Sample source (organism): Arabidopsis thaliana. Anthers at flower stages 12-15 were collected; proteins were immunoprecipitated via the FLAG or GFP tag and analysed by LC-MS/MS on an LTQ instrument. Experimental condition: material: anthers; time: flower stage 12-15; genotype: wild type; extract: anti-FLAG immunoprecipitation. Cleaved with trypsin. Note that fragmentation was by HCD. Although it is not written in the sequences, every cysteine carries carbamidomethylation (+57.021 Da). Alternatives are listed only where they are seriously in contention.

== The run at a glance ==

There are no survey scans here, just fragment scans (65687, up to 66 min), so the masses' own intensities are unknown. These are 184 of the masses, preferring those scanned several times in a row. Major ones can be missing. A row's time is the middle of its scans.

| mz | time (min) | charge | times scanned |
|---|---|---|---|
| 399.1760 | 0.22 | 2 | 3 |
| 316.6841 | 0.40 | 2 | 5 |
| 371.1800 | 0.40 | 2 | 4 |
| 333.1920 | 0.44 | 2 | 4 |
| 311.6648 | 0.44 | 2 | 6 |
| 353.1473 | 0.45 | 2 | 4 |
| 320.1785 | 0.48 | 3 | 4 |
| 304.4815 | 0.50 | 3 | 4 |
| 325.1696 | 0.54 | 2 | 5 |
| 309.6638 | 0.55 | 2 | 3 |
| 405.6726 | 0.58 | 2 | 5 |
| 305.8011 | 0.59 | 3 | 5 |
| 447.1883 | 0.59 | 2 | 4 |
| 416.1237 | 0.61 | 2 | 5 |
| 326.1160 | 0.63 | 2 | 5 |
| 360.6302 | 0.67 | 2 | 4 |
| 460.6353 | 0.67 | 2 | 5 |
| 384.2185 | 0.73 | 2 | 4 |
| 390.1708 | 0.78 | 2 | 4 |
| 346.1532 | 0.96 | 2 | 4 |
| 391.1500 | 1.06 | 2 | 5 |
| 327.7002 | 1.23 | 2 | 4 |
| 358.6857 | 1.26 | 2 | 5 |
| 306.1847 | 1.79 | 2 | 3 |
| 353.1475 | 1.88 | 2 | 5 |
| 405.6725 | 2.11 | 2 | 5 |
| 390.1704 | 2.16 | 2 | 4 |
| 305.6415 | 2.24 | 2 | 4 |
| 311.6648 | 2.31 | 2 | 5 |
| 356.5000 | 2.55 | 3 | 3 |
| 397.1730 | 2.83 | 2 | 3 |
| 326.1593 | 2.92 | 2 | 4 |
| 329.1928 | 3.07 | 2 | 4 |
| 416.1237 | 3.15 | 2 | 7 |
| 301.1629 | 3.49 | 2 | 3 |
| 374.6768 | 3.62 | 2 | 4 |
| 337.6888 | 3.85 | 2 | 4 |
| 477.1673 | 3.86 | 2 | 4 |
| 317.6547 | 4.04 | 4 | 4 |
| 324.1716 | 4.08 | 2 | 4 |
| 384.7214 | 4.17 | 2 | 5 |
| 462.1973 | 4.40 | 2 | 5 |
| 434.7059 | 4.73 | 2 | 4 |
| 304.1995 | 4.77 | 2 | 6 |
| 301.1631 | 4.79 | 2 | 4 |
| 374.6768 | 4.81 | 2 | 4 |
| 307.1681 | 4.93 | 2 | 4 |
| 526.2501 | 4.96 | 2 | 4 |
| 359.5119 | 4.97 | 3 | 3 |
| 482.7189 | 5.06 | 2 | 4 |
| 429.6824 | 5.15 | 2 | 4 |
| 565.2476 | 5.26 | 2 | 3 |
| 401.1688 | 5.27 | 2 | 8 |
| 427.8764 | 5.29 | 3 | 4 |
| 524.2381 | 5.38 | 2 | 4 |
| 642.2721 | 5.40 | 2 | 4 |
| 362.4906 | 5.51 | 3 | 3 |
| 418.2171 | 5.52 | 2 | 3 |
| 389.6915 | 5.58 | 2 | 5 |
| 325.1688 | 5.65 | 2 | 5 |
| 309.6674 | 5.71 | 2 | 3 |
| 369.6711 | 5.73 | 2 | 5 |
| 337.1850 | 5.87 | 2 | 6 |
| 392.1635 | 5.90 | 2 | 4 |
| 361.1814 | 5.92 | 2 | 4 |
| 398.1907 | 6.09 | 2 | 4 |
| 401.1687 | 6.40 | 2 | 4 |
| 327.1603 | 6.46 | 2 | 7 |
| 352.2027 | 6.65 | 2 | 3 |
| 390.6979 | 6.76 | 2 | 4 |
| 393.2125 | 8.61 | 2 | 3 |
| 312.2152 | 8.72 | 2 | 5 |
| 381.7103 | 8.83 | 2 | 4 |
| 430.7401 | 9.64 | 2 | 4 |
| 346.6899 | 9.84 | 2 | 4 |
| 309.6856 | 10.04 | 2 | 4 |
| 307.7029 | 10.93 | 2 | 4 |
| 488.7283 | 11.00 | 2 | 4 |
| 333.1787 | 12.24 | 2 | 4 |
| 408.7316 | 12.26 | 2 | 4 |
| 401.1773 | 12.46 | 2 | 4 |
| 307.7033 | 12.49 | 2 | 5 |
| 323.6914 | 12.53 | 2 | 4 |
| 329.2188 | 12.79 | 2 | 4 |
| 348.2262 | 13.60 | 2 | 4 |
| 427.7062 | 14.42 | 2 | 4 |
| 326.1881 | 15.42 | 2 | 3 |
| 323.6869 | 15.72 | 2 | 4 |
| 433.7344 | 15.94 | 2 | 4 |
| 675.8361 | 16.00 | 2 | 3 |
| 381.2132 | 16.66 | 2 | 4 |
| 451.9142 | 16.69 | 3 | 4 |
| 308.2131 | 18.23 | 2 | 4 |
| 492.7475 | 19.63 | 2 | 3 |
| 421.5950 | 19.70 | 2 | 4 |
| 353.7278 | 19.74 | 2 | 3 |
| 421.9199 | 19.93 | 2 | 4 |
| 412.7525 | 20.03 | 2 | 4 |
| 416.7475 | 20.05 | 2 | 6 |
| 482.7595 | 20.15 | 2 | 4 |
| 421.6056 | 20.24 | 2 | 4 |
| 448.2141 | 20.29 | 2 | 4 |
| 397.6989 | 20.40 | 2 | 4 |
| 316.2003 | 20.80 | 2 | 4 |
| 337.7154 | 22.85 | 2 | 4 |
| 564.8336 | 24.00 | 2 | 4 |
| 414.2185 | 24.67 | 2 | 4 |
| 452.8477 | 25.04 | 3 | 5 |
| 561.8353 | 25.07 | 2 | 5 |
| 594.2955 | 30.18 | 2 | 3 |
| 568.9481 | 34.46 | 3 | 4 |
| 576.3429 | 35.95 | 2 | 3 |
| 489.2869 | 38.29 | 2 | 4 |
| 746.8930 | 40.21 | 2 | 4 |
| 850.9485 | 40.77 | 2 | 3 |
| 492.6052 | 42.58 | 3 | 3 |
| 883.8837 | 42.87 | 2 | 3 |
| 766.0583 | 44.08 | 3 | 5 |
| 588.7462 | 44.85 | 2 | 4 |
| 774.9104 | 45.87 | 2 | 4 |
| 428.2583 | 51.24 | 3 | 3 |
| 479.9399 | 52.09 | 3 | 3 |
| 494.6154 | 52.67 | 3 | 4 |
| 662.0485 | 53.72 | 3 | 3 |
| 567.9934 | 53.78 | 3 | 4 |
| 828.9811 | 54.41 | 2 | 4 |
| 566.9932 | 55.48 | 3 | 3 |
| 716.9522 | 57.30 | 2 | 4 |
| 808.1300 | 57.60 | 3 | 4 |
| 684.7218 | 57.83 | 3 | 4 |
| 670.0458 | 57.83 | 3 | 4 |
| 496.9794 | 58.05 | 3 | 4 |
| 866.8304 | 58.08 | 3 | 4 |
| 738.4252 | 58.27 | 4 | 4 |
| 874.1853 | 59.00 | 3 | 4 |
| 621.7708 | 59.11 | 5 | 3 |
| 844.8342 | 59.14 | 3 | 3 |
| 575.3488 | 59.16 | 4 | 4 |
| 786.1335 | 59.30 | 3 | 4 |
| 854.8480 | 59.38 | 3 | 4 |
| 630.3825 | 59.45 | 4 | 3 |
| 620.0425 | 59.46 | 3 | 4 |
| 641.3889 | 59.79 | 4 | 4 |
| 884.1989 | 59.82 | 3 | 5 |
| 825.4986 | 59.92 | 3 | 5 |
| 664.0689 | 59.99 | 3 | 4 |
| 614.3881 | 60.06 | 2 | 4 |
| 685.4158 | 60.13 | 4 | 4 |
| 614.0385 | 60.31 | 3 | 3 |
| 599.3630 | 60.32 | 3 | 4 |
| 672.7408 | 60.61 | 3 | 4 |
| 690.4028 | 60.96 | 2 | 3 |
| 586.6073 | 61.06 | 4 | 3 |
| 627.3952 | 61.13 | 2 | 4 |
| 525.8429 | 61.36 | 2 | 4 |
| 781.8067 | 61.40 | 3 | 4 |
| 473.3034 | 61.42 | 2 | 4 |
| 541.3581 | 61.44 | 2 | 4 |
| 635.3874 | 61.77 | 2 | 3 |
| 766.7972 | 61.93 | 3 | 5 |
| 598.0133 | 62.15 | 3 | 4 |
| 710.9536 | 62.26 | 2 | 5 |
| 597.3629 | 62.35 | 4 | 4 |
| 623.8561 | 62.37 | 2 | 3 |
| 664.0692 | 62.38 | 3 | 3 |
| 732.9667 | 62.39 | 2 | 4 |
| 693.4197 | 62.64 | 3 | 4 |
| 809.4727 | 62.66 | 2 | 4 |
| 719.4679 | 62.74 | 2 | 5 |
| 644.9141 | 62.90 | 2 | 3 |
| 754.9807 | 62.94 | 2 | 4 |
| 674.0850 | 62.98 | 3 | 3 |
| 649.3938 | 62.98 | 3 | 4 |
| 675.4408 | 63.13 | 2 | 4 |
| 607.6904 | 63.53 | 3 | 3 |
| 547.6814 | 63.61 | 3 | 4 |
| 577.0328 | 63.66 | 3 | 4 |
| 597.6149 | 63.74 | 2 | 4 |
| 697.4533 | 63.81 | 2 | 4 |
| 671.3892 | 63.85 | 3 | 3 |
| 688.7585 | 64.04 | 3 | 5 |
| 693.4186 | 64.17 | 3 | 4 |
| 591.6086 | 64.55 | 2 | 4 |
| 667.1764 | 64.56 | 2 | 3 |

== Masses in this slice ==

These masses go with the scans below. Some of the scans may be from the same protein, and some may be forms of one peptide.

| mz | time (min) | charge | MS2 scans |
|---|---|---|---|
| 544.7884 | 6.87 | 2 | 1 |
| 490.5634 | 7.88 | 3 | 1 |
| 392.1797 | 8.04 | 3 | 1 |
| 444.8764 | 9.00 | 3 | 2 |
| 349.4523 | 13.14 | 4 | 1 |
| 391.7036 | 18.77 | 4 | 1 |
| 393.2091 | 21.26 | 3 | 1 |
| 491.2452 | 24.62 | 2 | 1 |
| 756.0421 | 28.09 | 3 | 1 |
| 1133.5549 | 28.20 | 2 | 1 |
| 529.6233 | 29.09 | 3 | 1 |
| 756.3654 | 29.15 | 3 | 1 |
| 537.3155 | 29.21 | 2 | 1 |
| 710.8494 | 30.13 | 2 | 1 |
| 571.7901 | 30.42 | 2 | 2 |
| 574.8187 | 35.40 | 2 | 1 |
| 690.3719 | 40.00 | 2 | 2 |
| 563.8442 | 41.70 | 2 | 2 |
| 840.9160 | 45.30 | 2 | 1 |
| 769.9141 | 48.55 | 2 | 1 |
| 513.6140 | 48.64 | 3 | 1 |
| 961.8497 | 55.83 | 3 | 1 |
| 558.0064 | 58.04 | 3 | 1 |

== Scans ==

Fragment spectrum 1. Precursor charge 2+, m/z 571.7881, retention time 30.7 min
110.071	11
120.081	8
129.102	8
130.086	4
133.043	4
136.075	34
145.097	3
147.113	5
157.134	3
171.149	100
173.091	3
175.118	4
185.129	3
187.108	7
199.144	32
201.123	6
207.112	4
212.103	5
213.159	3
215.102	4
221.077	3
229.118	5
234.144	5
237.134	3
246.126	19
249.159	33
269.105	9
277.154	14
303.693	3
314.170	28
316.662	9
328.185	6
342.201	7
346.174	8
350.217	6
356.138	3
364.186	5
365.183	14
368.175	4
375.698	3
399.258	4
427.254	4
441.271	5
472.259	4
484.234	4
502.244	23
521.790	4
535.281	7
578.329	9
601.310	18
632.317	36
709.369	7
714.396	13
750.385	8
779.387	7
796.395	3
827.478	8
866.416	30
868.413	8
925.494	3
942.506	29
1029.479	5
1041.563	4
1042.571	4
Peak labels: F immonium (120.08), C(cam) immonium (133.04), Y immonium (136.08), y1 (175.12), a2 (249.16), b2 (277.15), y5 2+ (316.66), b3-H2O (346.17), b3 (364.19), y5 (632.32), y6 (779.39), y7 (866.42), y8 (1029.48)
Call: IYSFPVTCR
Confidence: very strong, 99%

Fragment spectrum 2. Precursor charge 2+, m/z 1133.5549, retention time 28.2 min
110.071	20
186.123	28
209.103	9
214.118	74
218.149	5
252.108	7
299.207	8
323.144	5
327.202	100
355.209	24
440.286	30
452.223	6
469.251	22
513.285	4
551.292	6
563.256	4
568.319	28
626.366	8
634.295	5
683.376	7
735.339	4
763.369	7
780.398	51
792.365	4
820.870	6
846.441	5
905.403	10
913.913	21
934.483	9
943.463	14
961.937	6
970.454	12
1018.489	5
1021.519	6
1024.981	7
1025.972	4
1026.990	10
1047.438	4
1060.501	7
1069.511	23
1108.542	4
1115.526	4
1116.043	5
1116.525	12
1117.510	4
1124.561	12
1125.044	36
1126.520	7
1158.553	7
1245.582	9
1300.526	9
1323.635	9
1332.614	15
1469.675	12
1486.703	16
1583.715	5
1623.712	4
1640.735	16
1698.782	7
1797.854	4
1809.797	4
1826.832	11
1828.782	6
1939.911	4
Peak labels: H immonium (110.07), a2 (186.12), HA internal (209.10), b2 (214.12), y2 (218.15), NH internal (252.11), a3 (299.21), NHA internal (323.14), b3 (327.20), y3 (355.21), b4 (440.29), y4-NH3 (452.22), y4 (469.25), y5-NH3 (551.29), PDVNH internal (563.26), y5 (568.32), b5 (626.37), PDVNHA internal (634.30), y13 2+ (735.34), y7-NH3 (763.37), y7 (780.40), y14 2+ (792.37), y15 2+ (820.87), y16-NH3 2+ (905.40), y16 2+ (913.91), b8 (934.48), y8 (943.46), y17-NH3 2+ (961.94), y17 2+ (970.45), y18-NH3 2+ (1018.49), b9 (1021.52), b18 2+ (1024.98), y18 2+ (1026.99), b19 2+ (1060.50), b10 (1108.54), parent-NH3 2+ (1125.04), y10 (1158.55), y11 (1245.58), b12 (1323.64), y12 (1332.61), y13 (1469.68), b13 (1486.70), y14 (1583.72), y15-NH3 (1623.71), y15 (1640.74), b15 (1698.78), b16 (1797.85), y16-NH3 (1809.80), y16 (1826.83), y17 (1939.91)
Call: NVIIWGNHSSSQYPDVNHAK
Confidence: very strong, 99%

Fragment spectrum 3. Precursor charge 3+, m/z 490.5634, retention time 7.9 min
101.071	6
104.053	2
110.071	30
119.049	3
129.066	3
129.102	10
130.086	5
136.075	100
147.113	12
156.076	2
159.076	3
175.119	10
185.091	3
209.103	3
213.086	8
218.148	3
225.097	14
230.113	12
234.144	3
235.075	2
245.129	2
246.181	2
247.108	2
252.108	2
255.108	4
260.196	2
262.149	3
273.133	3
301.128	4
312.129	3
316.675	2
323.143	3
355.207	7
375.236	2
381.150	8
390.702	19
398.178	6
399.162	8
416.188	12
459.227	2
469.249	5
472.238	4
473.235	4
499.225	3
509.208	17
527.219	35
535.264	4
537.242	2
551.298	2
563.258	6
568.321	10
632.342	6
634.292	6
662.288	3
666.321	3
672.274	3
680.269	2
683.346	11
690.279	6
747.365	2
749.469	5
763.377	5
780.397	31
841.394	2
Relative to scan 2, this peptide measures about 796.43 Da lighter. The peaks in common include scan 2's y2, y3, y4, y5 and y7. Moved by the same mass, divided by the ion's charge: that scan's b9 to 225.10 (b2 here), b12 to 527.22 (b5 here), b13 to 690.28 (b6 here), b19 2+ to 662.29 (b12 2+ here).
Peak labels: Q immonium (101.07), H immonium (110.07), y1-H2O (129.10), y1-NH3 (130.09), Y immonium (136.08), y1 (147.11), PD-CO internal (185.09), HA internal (209.10), PD internal (213.09), y2 (218.15), b2 (225.10), NH internal (252.11), b5-H2O 2+ (255.11), b3 (312.13), NHA internal (323.14), y3 (355.21), b4-H2O (381.15), y7 2+ (390.70), b4 (399.16), y4 (469.25), y8 2+ (472.24), a5 (499.23), b5-H2O (509.21), b5 (527.22), PDVNH internal (563.26), y5 (568.32), PDVNHA internal (634.29), b12 2+ (662.29), y6-NH3 (666.32), b6-H2O (672.27), y6 (683.35), b6 (690.28), y7-NH3 (763.38), y7 (780.40)
Call: HSSSQYPDVNHAK
Confidence: very strong, 99%

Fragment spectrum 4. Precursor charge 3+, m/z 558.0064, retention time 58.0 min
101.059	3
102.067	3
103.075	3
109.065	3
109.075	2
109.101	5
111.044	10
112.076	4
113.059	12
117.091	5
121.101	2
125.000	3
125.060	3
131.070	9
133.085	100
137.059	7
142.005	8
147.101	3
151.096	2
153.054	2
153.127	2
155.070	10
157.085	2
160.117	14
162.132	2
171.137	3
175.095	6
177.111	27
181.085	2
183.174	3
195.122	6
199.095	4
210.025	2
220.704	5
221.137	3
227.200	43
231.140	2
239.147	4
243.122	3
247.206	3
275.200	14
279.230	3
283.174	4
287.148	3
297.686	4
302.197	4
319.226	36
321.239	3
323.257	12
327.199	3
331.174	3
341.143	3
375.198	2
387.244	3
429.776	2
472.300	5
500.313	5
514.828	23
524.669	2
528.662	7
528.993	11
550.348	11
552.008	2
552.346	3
Peak labels: none
Call: no peptide assigned

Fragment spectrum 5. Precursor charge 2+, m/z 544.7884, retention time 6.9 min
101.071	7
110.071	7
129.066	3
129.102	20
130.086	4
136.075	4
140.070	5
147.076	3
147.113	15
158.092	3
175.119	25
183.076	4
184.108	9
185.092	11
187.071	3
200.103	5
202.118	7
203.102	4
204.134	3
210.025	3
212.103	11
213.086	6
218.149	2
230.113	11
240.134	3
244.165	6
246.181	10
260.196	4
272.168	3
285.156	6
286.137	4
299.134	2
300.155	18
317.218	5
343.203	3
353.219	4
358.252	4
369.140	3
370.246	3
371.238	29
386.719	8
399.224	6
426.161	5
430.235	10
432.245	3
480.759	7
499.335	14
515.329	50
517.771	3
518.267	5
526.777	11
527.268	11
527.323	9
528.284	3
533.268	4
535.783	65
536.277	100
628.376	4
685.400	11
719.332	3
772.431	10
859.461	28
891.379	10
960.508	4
Peak labels: a1 (101.07), y1-NH3 (158.09), y1 (175.12), GE internal (187.07), a2 (202.12), b2-H2O (212.10), b2-NH3 (213.09), b2 (230.11), b3-H2O (299.13), y6 2+ (343.20), y3 (371.24), y7 2+ (386.72), y8 2+ (430.24), y9 2+ (480.76), y4 (499.34), parent-H2O 2+ (535.78), parent-NH3 2+ (536.28), y5 (628.38), y6 (685.40), y7 (772.43), y8 (859.46), y9 (960.51)
Call: QTSSGEKPVR
Confidence: very strong, 99%

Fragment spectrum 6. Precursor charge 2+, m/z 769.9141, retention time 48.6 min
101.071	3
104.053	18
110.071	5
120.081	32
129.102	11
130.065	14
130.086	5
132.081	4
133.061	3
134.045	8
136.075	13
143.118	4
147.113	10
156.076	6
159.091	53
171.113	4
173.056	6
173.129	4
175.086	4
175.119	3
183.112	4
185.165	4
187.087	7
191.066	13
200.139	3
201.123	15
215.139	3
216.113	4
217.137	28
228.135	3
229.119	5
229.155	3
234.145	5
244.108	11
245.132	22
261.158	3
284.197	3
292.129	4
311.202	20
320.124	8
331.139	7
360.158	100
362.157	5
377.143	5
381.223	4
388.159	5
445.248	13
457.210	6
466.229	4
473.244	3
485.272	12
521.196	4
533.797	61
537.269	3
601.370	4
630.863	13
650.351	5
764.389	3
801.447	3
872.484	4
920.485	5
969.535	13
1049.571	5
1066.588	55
Peak labels: M immonium (104.05), y1-H2O (129.10), y1-NH3 (130.09), y1 (147.11), LN-CO internal (200.14), LD-CO internal (201.12), a2 (217.14), LN internal (228.14), LD internal (229.12), y2-NH3 (229.16), b2 (245.13), b3 (360.16), a4 (445.25), PPAAE internal (466.23), b4 (473.24), y10 2+ (485.27), y11 2+ (533.80), PPAAEA internal (537.27), y6 (601.37), y8 (801.45), y9 (872.48), y10 (969.54), y11-NH3 (1049.57), y11 (1066.59)
Call: MLDIPPAAEALNGVK
Confidence: very strong, 99%

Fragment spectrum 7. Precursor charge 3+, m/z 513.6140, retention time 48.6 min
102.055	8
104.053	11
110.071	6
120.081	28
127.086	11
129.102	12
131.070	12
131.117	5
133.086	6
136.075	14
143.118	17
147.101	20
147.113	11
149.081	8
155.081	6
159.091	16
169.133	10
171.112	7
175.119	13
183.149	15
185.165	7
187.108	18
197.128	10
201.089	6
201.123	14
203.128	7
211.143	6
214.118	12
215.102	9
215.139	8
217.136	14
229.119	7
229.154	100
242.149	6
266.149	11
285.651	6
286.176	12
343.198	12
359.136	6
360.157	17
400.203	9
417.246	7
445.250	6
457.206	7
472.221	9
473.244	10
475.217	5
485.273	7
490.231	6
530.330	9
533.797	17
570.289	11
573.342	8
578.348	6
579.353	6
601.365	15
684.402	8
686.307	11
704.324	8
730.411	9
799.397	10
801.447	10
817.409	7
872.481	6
Same neutral mass as scan 6, in a different charge state and at about the same time. Shared peaks include scan 6's b3, b4, y1, y6, y8, y9, y10 2+ and y11 2+.
Peak labels: E immonium (102.06), M immonium (104.05), y1-H2O (129.10), y1 (147.11), a2 (217.14), y2-NH3 (229.15), PPA internal (266.15), y3-NH3 (286.18), b3 (360.16), y4 (417.25), a4 (445.25), b4 (473.24), y10 2+ (485.27), y5 (530.33), y11 2+ (533.80), b5 (570.29), y6 (601.37), y7 (730.41), y8 (801.45), y9 (872.48)
Call: MLDIPPAAEALNGVK
Confidence: very strong, 99%

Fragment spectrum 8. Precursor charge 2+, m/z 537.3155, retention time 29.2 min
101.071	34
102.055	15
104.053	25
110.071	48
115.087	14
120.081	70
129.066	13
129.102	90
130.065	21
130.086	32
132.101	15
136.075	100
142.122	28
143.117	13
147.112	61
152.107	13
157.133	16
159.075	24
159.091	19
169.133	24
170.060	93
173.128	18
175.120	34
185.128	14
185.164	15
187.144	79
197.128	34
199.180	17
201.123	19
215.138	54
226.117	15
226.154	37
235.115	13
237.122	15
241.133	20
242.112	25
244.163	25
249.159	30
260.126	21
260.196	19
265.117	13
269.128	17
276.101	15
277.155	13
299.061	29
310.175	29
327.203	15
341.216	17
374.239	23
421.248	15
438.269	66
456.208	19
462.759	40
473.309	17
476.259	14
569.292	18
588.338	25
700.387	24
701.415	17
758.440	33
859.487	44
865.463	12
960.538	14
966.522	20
Peak labels: y1-H2O (129.10), y1-NH3 (130.09), y1 (147.11), a2 (187.14), b2-H2O (197.13), b2 (215.14), y2 (260.20), VNI internal (327.20), y3 (374.24), y4 (473.31), y5 (588.34), b7 (700.39), y6 (701.42), y7 (758.44), y8 (859.49), y9 (960.54)
Call: LTTGIDVNIK
Confidence: very strong, 99%

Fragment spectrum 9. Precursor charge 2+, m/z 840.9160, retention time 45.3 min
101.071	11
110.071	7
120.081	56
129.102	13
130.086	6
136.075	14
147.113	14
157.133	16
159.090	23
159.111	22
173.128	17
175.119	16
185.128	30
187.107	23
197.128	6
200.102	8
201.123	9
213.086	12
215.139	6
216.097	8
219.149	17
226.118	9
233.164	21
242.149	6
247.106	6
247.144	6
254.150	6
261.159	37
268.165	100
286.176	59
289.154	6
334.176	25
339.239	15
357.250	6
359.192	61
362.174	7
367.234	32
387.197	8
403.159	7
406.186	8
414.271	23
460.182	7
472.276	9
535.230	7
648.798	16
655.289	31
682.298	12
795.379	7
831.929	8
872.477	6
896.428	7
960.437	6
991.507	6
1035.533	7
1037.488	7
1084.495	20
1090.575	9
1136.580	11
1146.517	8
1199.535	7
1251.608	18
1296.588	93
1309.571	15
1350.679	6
Peak labels: F immonium (120.08), a2 (157.13), TV-CO internal (173.13), y1 (175.12), b2 (185.13), VP internal (197.13), TV internal (201.12), PD internal (213.09), LT internal (215.14), LF-CO internal (233.16), LF internal (261.16), b3-H2O (268.17), b3 (286.18), b4-H2O (367.23), y3 (406.19), y4 (535.23), y11 2+ (648.80), y5 (682.30), y6 (795.38), y7 (896.43), y10 (1199.54), y11 (1296.59)
Call: ALTVPDSTTLFEACR
Confidence: very strong, 99%

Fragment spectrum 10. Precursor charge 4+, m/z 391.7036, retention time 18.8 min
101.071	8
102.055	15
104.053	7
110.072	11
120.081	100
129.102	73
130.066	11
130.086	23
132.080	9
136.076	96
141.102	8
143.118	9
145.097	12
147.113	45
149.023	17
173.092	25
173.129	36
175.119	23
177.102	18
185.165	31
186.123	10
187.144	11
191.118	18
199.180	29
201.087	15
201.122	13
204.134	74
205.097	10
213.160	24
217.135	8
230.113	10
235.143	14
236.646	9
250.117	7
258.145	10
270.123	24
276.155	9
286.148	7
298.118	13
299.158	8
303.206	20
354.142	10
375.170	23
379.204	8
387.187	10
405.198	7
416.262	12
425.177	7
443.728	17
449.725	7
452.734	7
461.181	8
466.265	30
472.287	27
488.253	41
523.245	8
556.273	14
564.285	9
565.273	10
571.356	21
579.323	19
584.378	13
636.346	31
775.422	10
Peak labels: E immonium (102.06), M immonium (104.05), y1-H2O (129.10), y2-NH3 2+ (130.07), y1-NH3 (130.09), y1 (147.11), y2-H2O (258.15), y2 (276.16), b5-H2O 2+ (286.15), b3 (375.17), y6-H2O 2+ (379.20), y3-H2O (387.19), y3 (405.20), y7-H2O 2+ (443.73), y7 2+ (452.73), b4 (488.25), y6 (775.42)
Call: KMDLTAEELKEEK
Confidence: very strong, 99%

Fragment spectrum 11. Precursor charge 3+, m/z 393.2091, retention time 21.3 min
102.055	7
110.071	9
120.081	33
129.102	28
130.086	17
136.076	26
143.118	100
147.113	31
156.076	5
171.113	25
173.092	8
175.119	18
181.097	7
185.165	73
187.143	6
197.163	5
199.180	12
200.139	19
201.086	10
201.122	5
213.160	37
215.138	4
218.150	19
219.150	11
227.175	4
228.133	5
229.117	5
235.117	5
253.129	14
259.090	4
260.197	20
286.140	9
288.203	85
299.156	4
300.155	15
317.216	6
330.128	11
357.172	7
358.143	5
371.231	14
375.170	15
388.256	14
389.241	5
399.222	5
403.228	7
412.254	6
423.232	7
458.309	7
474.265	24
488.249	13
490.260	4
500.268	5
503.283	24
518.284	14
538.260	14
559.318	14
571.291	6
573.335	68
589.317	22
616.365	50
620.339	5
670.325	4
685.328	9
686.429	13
Against scan 10, this peptide measures about 386.18 Da lighter. The peaks in common include scan 10's b3, b4 and y1. Moved by the same mass: scan 10's y6 to 389.24 (y3 here).
Peak labels: E immonium (102.06), y1-H2O (129.10), y1-NH3 (130.09), y1 (147.11), y2 (260.20), b3-NH3 (358.14), y3-H2O (371.23), b3 (375.17), y3 (389.24), b4 (488.25), y4-H2O (500.27), y4 (518.28), b5-H2O (571.29), y5 (589.32)
Call: KMDLTAEELK
Confidence: very strong, 99%

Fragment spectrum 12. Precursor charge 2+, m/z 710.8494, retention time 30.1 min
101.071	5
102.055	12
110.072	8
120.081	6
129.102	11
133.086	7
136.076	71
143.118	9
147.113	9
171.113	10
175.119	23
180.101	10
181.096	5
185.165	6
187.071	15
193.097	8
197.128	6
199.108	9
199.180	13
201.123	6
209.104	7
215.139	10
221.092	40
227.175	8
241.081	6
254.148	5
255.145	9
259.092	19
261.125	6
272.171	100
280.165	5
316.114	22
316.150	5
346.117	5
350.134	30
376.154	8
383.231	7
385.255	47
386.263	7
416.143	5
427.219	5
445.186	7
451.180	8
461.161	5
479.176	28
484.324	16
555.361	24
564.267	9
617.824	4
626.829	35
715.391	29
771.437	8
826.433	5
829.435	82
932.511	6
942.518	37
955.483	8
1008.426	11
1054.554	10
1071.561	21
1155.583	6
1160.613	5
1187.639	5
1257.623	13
Peak labels: E immonium (102.06), Y immonium (136.08), AV-CO internal (143.12), AV internal (171.11), y1 (175.12), GE internal (187.07), a2 (193.10), b2 (221.09), EE-H2O internal (241.08), y2-NH3 (255.15), EE internal (259.09), y2 (272.17), GEE internal (316.11), NCA internal (346.12), b3 (350.13), y3 (385.26), NCAV internal (445.19), a4 (451.18), b4 (479.18), y4 (484.32), y5 (555.36), y6 (715.39), y7 (829.44), y8 (942.52), y9 (1071.56), y11 (1257.62)
Call: YGEEINCAVIPR
Confidence: very strong, 99%

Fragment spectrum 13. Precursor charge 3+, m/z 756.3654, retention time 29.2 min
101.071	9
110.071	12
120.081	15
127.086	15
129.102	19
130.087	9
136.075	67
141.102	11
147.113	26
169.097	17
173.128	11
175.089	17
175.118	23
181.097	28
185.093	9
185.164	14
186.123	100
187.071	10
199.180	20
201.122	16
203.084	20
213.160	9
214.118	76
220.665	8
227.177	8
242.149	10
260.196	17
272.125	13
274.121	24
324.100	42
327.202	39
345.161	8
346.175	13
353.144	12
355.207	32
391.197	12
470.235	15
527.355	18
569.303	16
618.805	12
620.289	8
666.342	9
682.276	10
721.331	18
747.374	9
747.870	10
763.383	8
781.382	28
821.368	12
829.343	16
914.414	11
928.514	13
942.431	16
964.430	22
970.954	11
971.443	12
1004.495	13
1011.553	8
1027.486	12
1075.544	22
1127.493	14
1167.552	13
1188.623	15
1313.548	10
Relative to scan 2, this peptide measures about 0.98 Da heavier. Recurring here: scan 2's b2, b3 and y3. Moved by the same mass, divided by the ion's charge: scan 2's y4 to 470.24, y5 to 569.30, y7 to 781.38, y15 2+ to 821.37, y16 2+ to 914.41.
Peak labels: Q immonium (101.07), H immonium (110.07), y1-H2O (129.10), y1-NH3 (130.09), Y immonium (136.08), y1 (147.11), VI-CO internal (185.16), a2 (186.12), II-CO internal (199.18), y2-NH3 (201.12), VI internal (213.16), b2 (214.12), II internal (227.18), b3 (327.20), y3 (355.21), y7 2+ (391.20), y4 (470.24), y5 (569.30), y7-H2O (763.38), y7 (781.38), y15 2+ (821.37), y16 2+ (914.41), y17 2+ (970.95), b9-NH3 (1004.50), y18 2+ (1027.49)
Call: NVIIWGNHSSSQYPDVN[+0.9840]HAK
Confidence: strong, 90%

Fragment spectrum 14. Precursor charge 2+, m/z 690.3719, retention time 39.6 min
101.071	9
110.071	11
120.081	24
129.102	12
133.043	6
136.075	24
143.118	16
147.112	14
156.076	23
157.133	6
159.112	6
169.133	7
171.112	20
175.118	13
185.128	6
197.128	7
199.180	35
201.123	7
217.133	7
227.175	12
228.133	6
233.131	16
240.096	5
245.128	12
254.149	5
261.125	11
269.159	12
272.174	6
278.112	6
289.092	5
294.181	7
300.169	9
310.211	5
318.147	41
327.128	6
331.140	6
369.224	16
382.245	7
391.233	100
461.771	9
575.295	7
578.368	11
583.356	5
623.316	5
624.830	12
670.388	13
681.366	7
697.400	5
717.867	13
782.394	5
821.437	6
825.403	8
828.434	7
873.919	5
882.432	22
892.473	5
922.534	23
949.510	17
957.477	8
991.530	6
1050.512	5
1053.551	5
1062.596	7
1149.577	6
Peak labels: Q immonium (101.07), H immonium (110.07), a2 (143.12), y1 (156.08), b2 (171.11), b3-CH4SO (254.15), y2 (269.16), PVI internal (310.21), b3 (318.15), y3 (382.25), y5 (578.37), parent-H2O 2+ (681.37), y7 (821.44), y8 (892.47), y9 (949.51), y10 (1062.60)
Call: GIM[+15.9949]LGADQPVILH
Confidence: very strong, 99%

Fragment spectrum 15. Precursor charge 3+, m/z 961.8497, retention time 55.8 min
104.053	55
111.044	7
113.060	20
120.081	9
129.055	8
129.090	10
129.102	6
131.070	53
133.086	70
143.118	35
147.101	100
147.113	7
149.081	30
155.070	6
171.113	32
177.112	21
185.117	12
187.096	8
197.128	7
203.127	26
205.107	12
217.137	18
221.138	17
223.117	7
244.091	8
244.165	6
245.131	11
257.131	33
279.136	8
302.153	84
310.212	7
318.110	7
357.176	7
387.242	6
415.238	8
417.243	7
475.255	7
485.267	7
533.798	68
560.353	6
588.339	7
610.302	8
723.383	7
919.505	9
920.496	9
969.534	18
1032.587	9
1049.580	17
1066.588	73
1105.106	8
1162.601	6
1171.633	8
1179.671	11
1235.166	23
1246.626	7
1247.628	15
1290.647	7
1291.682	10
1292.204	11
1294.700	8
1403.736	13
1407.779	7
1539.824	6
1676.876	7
Compared with scan 7, this peptide measures about 1344.71 Da heavier. Shared peaks include scan 7's y1, y4, y10 2+ and y11 2+.
Peak labels: M immonium (104.05), y1-H2O (129.10), a2 (143.12), y1 (147.11), b2 (171.11), PV internal (197.13), IM-CO internal (217.14), DQ internal (244.09), IM internal (245.13), b3 (302.15), PVI internal (310.21), LGAD internal (357.18), a4 (387.24), b4 (415.24), y4 (417.24), y10 2+ (485.27), y11 2+ (533.80), PVILH internal (560.35), y10 (969.53), y20 2+ (1049.58), y11 (1066.59), y21-NH3 2+ (1105.11), y12 (1179.67), y24 2+ (1235.17), y13 (1294.70), y14 (1407.78)
Call: GIMLGADQPVILHMLDIPPAAEALNGVK
Confidence: strong, 90%

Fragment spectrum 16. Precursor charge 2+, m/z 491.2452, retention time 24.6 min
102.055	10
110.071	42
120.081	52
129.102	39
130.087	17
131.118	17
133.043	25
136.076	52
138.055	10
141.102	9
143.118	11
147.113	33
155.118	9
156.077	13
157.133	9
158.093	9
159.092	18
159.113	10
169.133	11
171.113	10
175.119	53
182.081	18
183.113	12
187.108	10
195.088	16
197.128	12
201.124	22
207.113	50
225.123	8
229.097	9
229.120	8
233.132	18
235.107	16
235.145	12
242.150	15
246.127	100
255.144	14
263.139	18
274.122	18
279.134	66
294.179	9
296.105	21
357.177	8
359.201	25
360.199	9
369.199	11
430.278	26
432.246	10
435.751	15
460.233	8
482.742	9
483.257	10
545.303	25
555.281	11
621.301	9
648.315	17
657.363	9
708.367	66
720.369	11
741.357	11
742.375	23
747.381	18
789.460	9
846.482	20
Peak labels: a1 (133.04), Y immonium (136.08), y1-NH3 (158.09), y1 (175.12), a2 (246.13), b2 (274.12), y4 (430.28), y5 (545.30), y6 (708.37)
Call: CLYDAIAR
Confidence: very strong, 98%

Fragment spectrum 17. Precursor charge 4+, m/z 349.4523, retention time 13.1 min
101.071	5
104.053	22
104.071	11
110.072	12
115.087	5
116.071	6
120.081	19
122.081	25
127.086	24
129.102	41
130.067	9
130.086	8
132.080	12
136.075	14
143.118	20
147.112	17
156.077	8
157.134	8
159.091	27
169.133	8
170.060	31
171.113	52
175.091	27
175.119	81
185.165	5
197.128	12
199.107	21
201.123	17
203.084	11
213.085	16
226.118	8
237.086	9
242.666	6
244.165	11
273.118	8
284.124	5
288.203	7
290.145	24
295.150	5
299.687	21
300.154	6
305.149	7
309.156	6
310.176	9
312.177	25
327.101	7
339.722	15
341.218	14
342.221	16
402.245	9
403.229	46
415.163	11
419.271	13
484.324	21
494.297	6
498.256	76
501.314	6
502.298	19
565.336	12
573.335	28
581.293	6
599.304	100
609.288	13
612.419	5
Peak labels: Q immonium (101.07), W immonium (159.09), y1 (175.12), y4 2+ (242.67), y2 (288.20), y7 2+ (419.27), y4 (484.32), y5 (612.42)
Call: WADGKPQKPVLR
Confidence: strong, 90%

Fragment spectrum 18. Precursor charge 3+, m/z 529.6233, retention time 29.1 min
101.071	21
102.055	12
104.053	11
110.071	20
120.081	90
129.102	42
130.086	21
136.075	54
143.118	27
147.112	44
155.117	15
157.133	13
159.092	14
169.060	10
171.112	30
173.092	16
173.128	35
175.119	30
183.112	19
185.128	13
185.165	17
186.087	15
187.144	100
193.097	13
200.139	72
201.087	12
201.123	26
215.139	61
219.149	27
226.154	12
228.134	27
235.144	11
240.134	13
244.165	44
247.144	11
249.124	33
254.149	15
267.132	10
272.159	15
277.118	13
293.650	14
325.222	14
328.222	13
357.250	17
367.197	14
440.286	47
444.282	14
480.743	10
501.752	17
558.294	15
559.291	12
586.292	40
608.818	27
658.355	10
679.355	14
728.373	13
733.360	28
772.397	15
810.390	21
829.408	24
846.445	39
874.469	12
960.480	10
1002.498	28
Peak labels: H immonium (110.07), y1-H2O (129.10), y1-NH3 (130.09), Y immonium (136.08), a2 (143.12), y1 (147.11), b2 (171.11), a3 (244.17), b3-H2O (254.15), b3 (272.16), y3 (357.25), y4 (444.28), y9 2+ (501.75), y10 2+ (558.29), y11 2+ (608.82), y12 2+ (658.36), y9 (1002.50)
Call: LGTVTLGNSYHSPLK
Confidence: strong, 95%

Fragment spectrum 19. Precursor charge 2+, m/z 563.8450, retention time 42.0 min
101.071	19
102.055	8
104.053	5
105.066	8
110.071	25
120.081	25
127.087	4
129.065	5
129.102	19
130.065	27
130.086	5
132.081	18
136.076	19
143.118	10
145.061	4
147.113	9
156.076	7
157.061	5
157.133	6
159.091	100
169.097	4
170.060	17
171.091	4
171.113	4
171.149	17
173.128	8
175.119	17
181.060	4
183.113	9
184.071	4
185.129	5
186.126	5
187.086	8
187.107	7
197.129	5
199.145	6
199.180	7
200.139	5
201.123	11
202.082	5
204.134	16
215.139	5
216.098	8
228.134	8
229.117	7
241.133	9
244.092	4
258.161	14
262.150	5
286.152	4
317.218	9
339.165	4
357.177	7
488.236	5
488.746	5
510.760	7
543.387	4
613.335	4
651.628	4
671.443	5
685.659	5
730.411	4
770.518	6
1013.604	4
Peak labels: Q immonium (101.07), y1-H2O (129.10), y1-NH3 (130.09), y1 (147.11), y2-NH3 (187.11), a2 (201.12), y2 (204.13), b2 (229.12), y3 (317.22), b3-H2O (339.17), b3 (357.18), y5 (543.39), y7 (770.52)
Call: DLQQVLLIGK
Confidence: strong, 90%

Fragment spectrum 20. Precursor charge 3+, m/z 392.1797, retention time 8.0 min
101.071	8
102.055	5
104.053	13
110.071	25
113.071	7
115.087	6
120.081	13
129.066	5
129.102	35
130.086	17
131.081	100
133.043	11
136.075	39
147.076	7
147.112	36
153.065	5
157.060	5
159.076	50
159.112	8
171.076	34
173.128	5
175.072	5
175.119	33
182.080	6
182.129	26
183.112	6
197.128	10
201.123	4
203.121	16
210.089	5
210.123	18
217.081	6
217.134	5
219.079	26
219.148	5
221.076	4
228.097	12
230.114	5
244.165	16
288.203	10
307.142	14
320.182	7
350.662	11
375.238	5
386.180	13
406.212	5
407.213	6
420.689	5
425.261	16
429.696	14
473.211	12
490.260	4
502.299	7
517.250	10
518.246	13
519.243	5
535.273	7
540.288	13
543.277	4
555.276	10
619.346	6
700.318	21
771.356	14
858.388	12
Peak labels: H immonium (110.07), a2 (131.08), C(cam) immonium (133.04), b2 (159.08), y1 (175.12), b3 (230.11), y2 (288.20), y5 2+ (350.66), y6 2+ (386.18), y7-H2O 2+ (420.69), y3 (425.26), y7 2+ (429.70), y8 2+ (473.21), y4 (540.29), y5 (700.32), y6 (771.36), y7 (858.39)
Call: SAASSACDHIR
Confidence: very strong, 99%

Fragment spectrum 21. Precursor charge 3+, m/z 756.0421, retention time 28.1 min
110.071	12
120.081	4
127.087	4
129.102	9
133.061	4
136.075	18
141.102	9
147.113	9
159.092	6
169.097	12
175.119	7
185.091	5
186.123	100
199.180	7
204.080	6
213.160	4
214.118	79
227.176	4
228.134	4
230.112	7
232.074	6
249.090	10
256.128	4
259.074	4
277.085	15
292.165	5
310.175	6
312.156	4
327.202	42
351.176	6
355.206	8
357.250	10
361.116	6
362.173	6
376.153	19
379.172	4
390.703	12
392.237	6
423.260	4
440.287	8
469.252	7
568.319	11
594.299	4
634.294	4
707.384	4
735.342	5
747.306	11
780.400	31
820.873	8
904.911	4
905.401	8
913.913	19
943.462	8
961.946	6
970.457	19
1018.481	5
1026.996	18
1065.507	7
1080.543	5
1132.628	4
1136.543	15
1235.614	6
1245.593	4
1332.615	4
Same neutral mass as scan 2, in a different charge state and at about the same time. Recurring here: that scan's y8, y11, y12, y13 2+, y15 2+, y16 2+, y17 2+ and y18 2+.
Peak labels: H immonium (110.07), y1-H2O (129.10), Y immonium (136.08), y1 (147.11), W immonium (159.09), a2 (186.12), II-CO internal (199.18), VI internal (213.16), b2 (214.12), II internal (227.18), b3-NH3 (310.18), PDV internal (312.16), b3 (327.20), VNH internal (351.18), y3 (355.21), YPD internal (376.15), y7 2+ (390.70), b4-NH3 (423.26), b4 (440.29), y4 (469.25), y5 (568.32), PDVNHA internal (634.29), y13 2+ (735.34), y7 (780.40), y15 2+ (820.87), y16-H2O 2+ (904.91), y16-NH3 2+ (905.40), y16 2+ (913.91), y8 (943.46), y17-NH3 2+ (961.95), y17 2+ (970.46), y18-NH3 2+ (1018.48), y18 2+ (1027.00), y11 (1245.59), y12 (1332.62)
Call: NVIIWGNHSSSQYPDVNHAK
Confidence: very strong, 99%

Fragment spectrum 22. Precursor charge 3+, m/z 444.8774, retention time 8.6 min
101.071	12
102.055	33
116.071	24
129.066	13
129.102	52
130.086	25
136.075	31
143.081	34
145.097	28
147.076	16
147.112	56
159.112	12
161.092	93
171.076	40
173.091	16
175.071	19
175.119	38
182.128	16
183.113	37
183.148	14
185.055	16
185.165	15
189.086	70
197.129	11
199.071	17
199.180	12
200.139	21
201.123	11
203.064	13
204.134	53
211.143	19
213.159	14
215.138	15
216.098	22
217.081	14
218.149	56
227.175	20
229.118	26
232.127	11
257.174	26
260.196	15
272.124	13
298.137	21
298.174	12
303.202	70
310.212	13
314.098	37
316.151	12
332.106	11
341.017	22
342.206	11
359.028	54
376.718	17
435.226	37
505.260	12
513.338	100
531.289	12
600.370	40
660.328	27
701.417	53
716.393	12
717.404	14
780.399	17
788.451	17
Compared with scan 3, the neutral mass is about 137.06 Da lighter. Shared peaks include that scan's y1, y2 and y7. Shifted by that mass: scan 3's b3 to 175.07 (b2 here).
Peak labels: Q immonium (101.07), y1-H2O (129.10), y1-NH3 (130.09), Y immonium (136.08), a2 (147.08), y1 (147.11), b2 (175.07), y2-H2O (200.14), y2-NH3 (201.12), y2 (218.15), y7 (780.40)
Call: SSSQYPDVNHAK
Confidence: moderate, 75%

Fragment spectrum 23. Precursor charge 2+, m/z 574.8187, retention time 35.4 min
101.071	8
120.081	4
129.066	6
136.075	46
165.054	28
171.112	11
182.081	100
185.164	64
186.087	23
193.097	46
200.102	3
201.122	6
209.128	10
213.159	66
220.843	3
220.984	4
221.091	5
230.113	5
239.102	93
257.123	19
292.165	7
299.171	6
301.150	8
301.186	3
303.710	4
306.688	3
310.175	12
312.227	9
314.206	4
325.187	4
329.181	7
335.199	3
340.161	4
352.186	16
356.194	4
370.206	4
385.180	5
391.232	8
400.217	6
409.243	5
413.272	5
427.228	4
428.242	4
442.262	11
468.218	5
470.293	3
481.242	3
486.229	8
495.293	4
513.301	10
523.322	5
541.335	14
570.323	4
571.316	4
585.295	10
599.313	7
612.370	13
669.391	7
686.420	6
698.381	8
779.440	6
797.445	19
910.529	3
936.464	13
Peak labels: Q immonium (101.07), GA internal (129.07), Y immonium (136.08), IG internal (171.11), y1 (182.08), a2 (185.16), GQ internal (186.09), GAA internal (200.10), VT internal (201.12), b2 (213.16), y2-H2O (221.09), TGA internal (230.11), y2 (239.10), AGQ internal (257.12), GQI internal (299.17), TGAA internal (301.15), b3 (312.23), LVT internal (314.21), VTGA internal (329.18), y3 (352.19), GQIG internal (356.19), AGQI internal (370.21), b4 (413.27), b5 (470.29), b6-H2O (523.32), b6 (541.34), b7 (612.37), b8 (669.39), b9-H2O (779.44), b9 (797.45), b10 (910.53), y10 (936.46)
Call: VLVTGAAGQIGY
Confidence: very strong, 99%

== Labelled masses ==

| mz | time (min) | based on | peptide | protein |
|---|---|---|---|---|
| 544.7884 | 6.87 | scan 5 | QTSSGEKPVR | MDH1 |
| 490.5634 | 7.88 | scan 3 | HSSSQYPDVNHAK | MDH1 |
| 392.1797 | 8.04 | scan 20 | SAASSACDHIR | MDH1 (or a close relative) |
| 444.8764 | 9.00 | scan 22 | SSSQYPDVNHAK (uncertain) | MDH1, if the peptide is right |
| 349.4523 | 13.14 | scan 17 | WADGKPQKPVLR | At1g51650 |
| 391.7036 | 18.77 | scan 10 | KMDLTAEELKEEK | MDH1 (or a close relative) |
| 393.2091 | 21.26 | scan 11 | KMDLTAEELK | MDH1 (or a close relative) |
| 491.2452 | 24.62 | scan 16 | CLYDAIAR | CBSCBSPB4 (or a close relative) |
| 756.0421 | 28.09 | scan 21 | NVIIWGNHSSSQYPDVNHAK | MDH1 |
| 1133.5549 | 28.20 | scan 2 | NVIIWGNHSSSQYPDVNHAK | MDH1 |
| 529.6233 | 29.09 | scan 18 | LGTVTLGNSYHSPLK | T20H2.2 |
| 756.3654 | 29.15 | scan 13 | NVIIWGNHSSSQYPDVN[+0.9840]HAK | MDH1 |
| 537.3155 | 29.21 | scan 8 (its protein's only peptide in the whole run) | LTTGIDVNIK | FAM63A-like protein (DUF544) (Q8LE63) (rests on one peptide) |
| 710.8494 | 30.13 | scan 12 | YGEEINCAVIPR | AAE3 |
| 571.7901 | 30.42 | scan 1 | IYSFPVTCR | MDH1 (or a close relative) |
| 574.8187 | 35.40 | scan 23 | VLVTGAAGQIGY | MDH1 (or a close relative) |
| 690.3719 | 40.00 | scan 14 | GIM[+15.9949]LGADQPVILH | MDH1 (or a close relative) |
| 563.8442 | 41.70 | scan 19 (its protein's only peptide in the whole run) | DLQQVLLIGK | CRC domain-containing protein (A0A384KB69) (rests on one peptide) |
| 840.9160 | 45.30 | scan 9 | ALTVPDSTTLFEACR | CBSCBSPB4 |
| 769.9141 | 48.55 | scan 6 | MLDIPPAAEALNGVK | MDH1 |
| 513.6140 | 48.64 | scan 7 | MLDIPPAAEALNGVK | MDH1 |
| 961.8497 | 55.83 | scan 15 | GIMLGADQPVILHMLDIPPAAEALNGVK | MDH1 |
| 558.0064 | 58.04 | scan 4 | unlabelled | - |

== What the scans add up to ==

- Scans 1, 2, 3, 5, 6, 7, 10, 11, 13, 14, 15, 20, 21 and 23: 11 peptides of Malate dehydrogenase 1, cytoplasmic (MDH1, P93819). These scans cover residues 8-19, 28-55, 181-200, 202-211, 246-256, 285-293 and 312-324 of its 332 residues. 6 of the peptides could also come from a close relative. Scan 22 may belong here too.
- Scans 9 and 16: 2 peptides of CBS domain-containing protein CBSCBSPB4 (CBSCBSPB4, Q0WLC7). These scans cover residues 71-85 and 178-185 of its 548 residues. 1 of the peptides could also come from a close relative.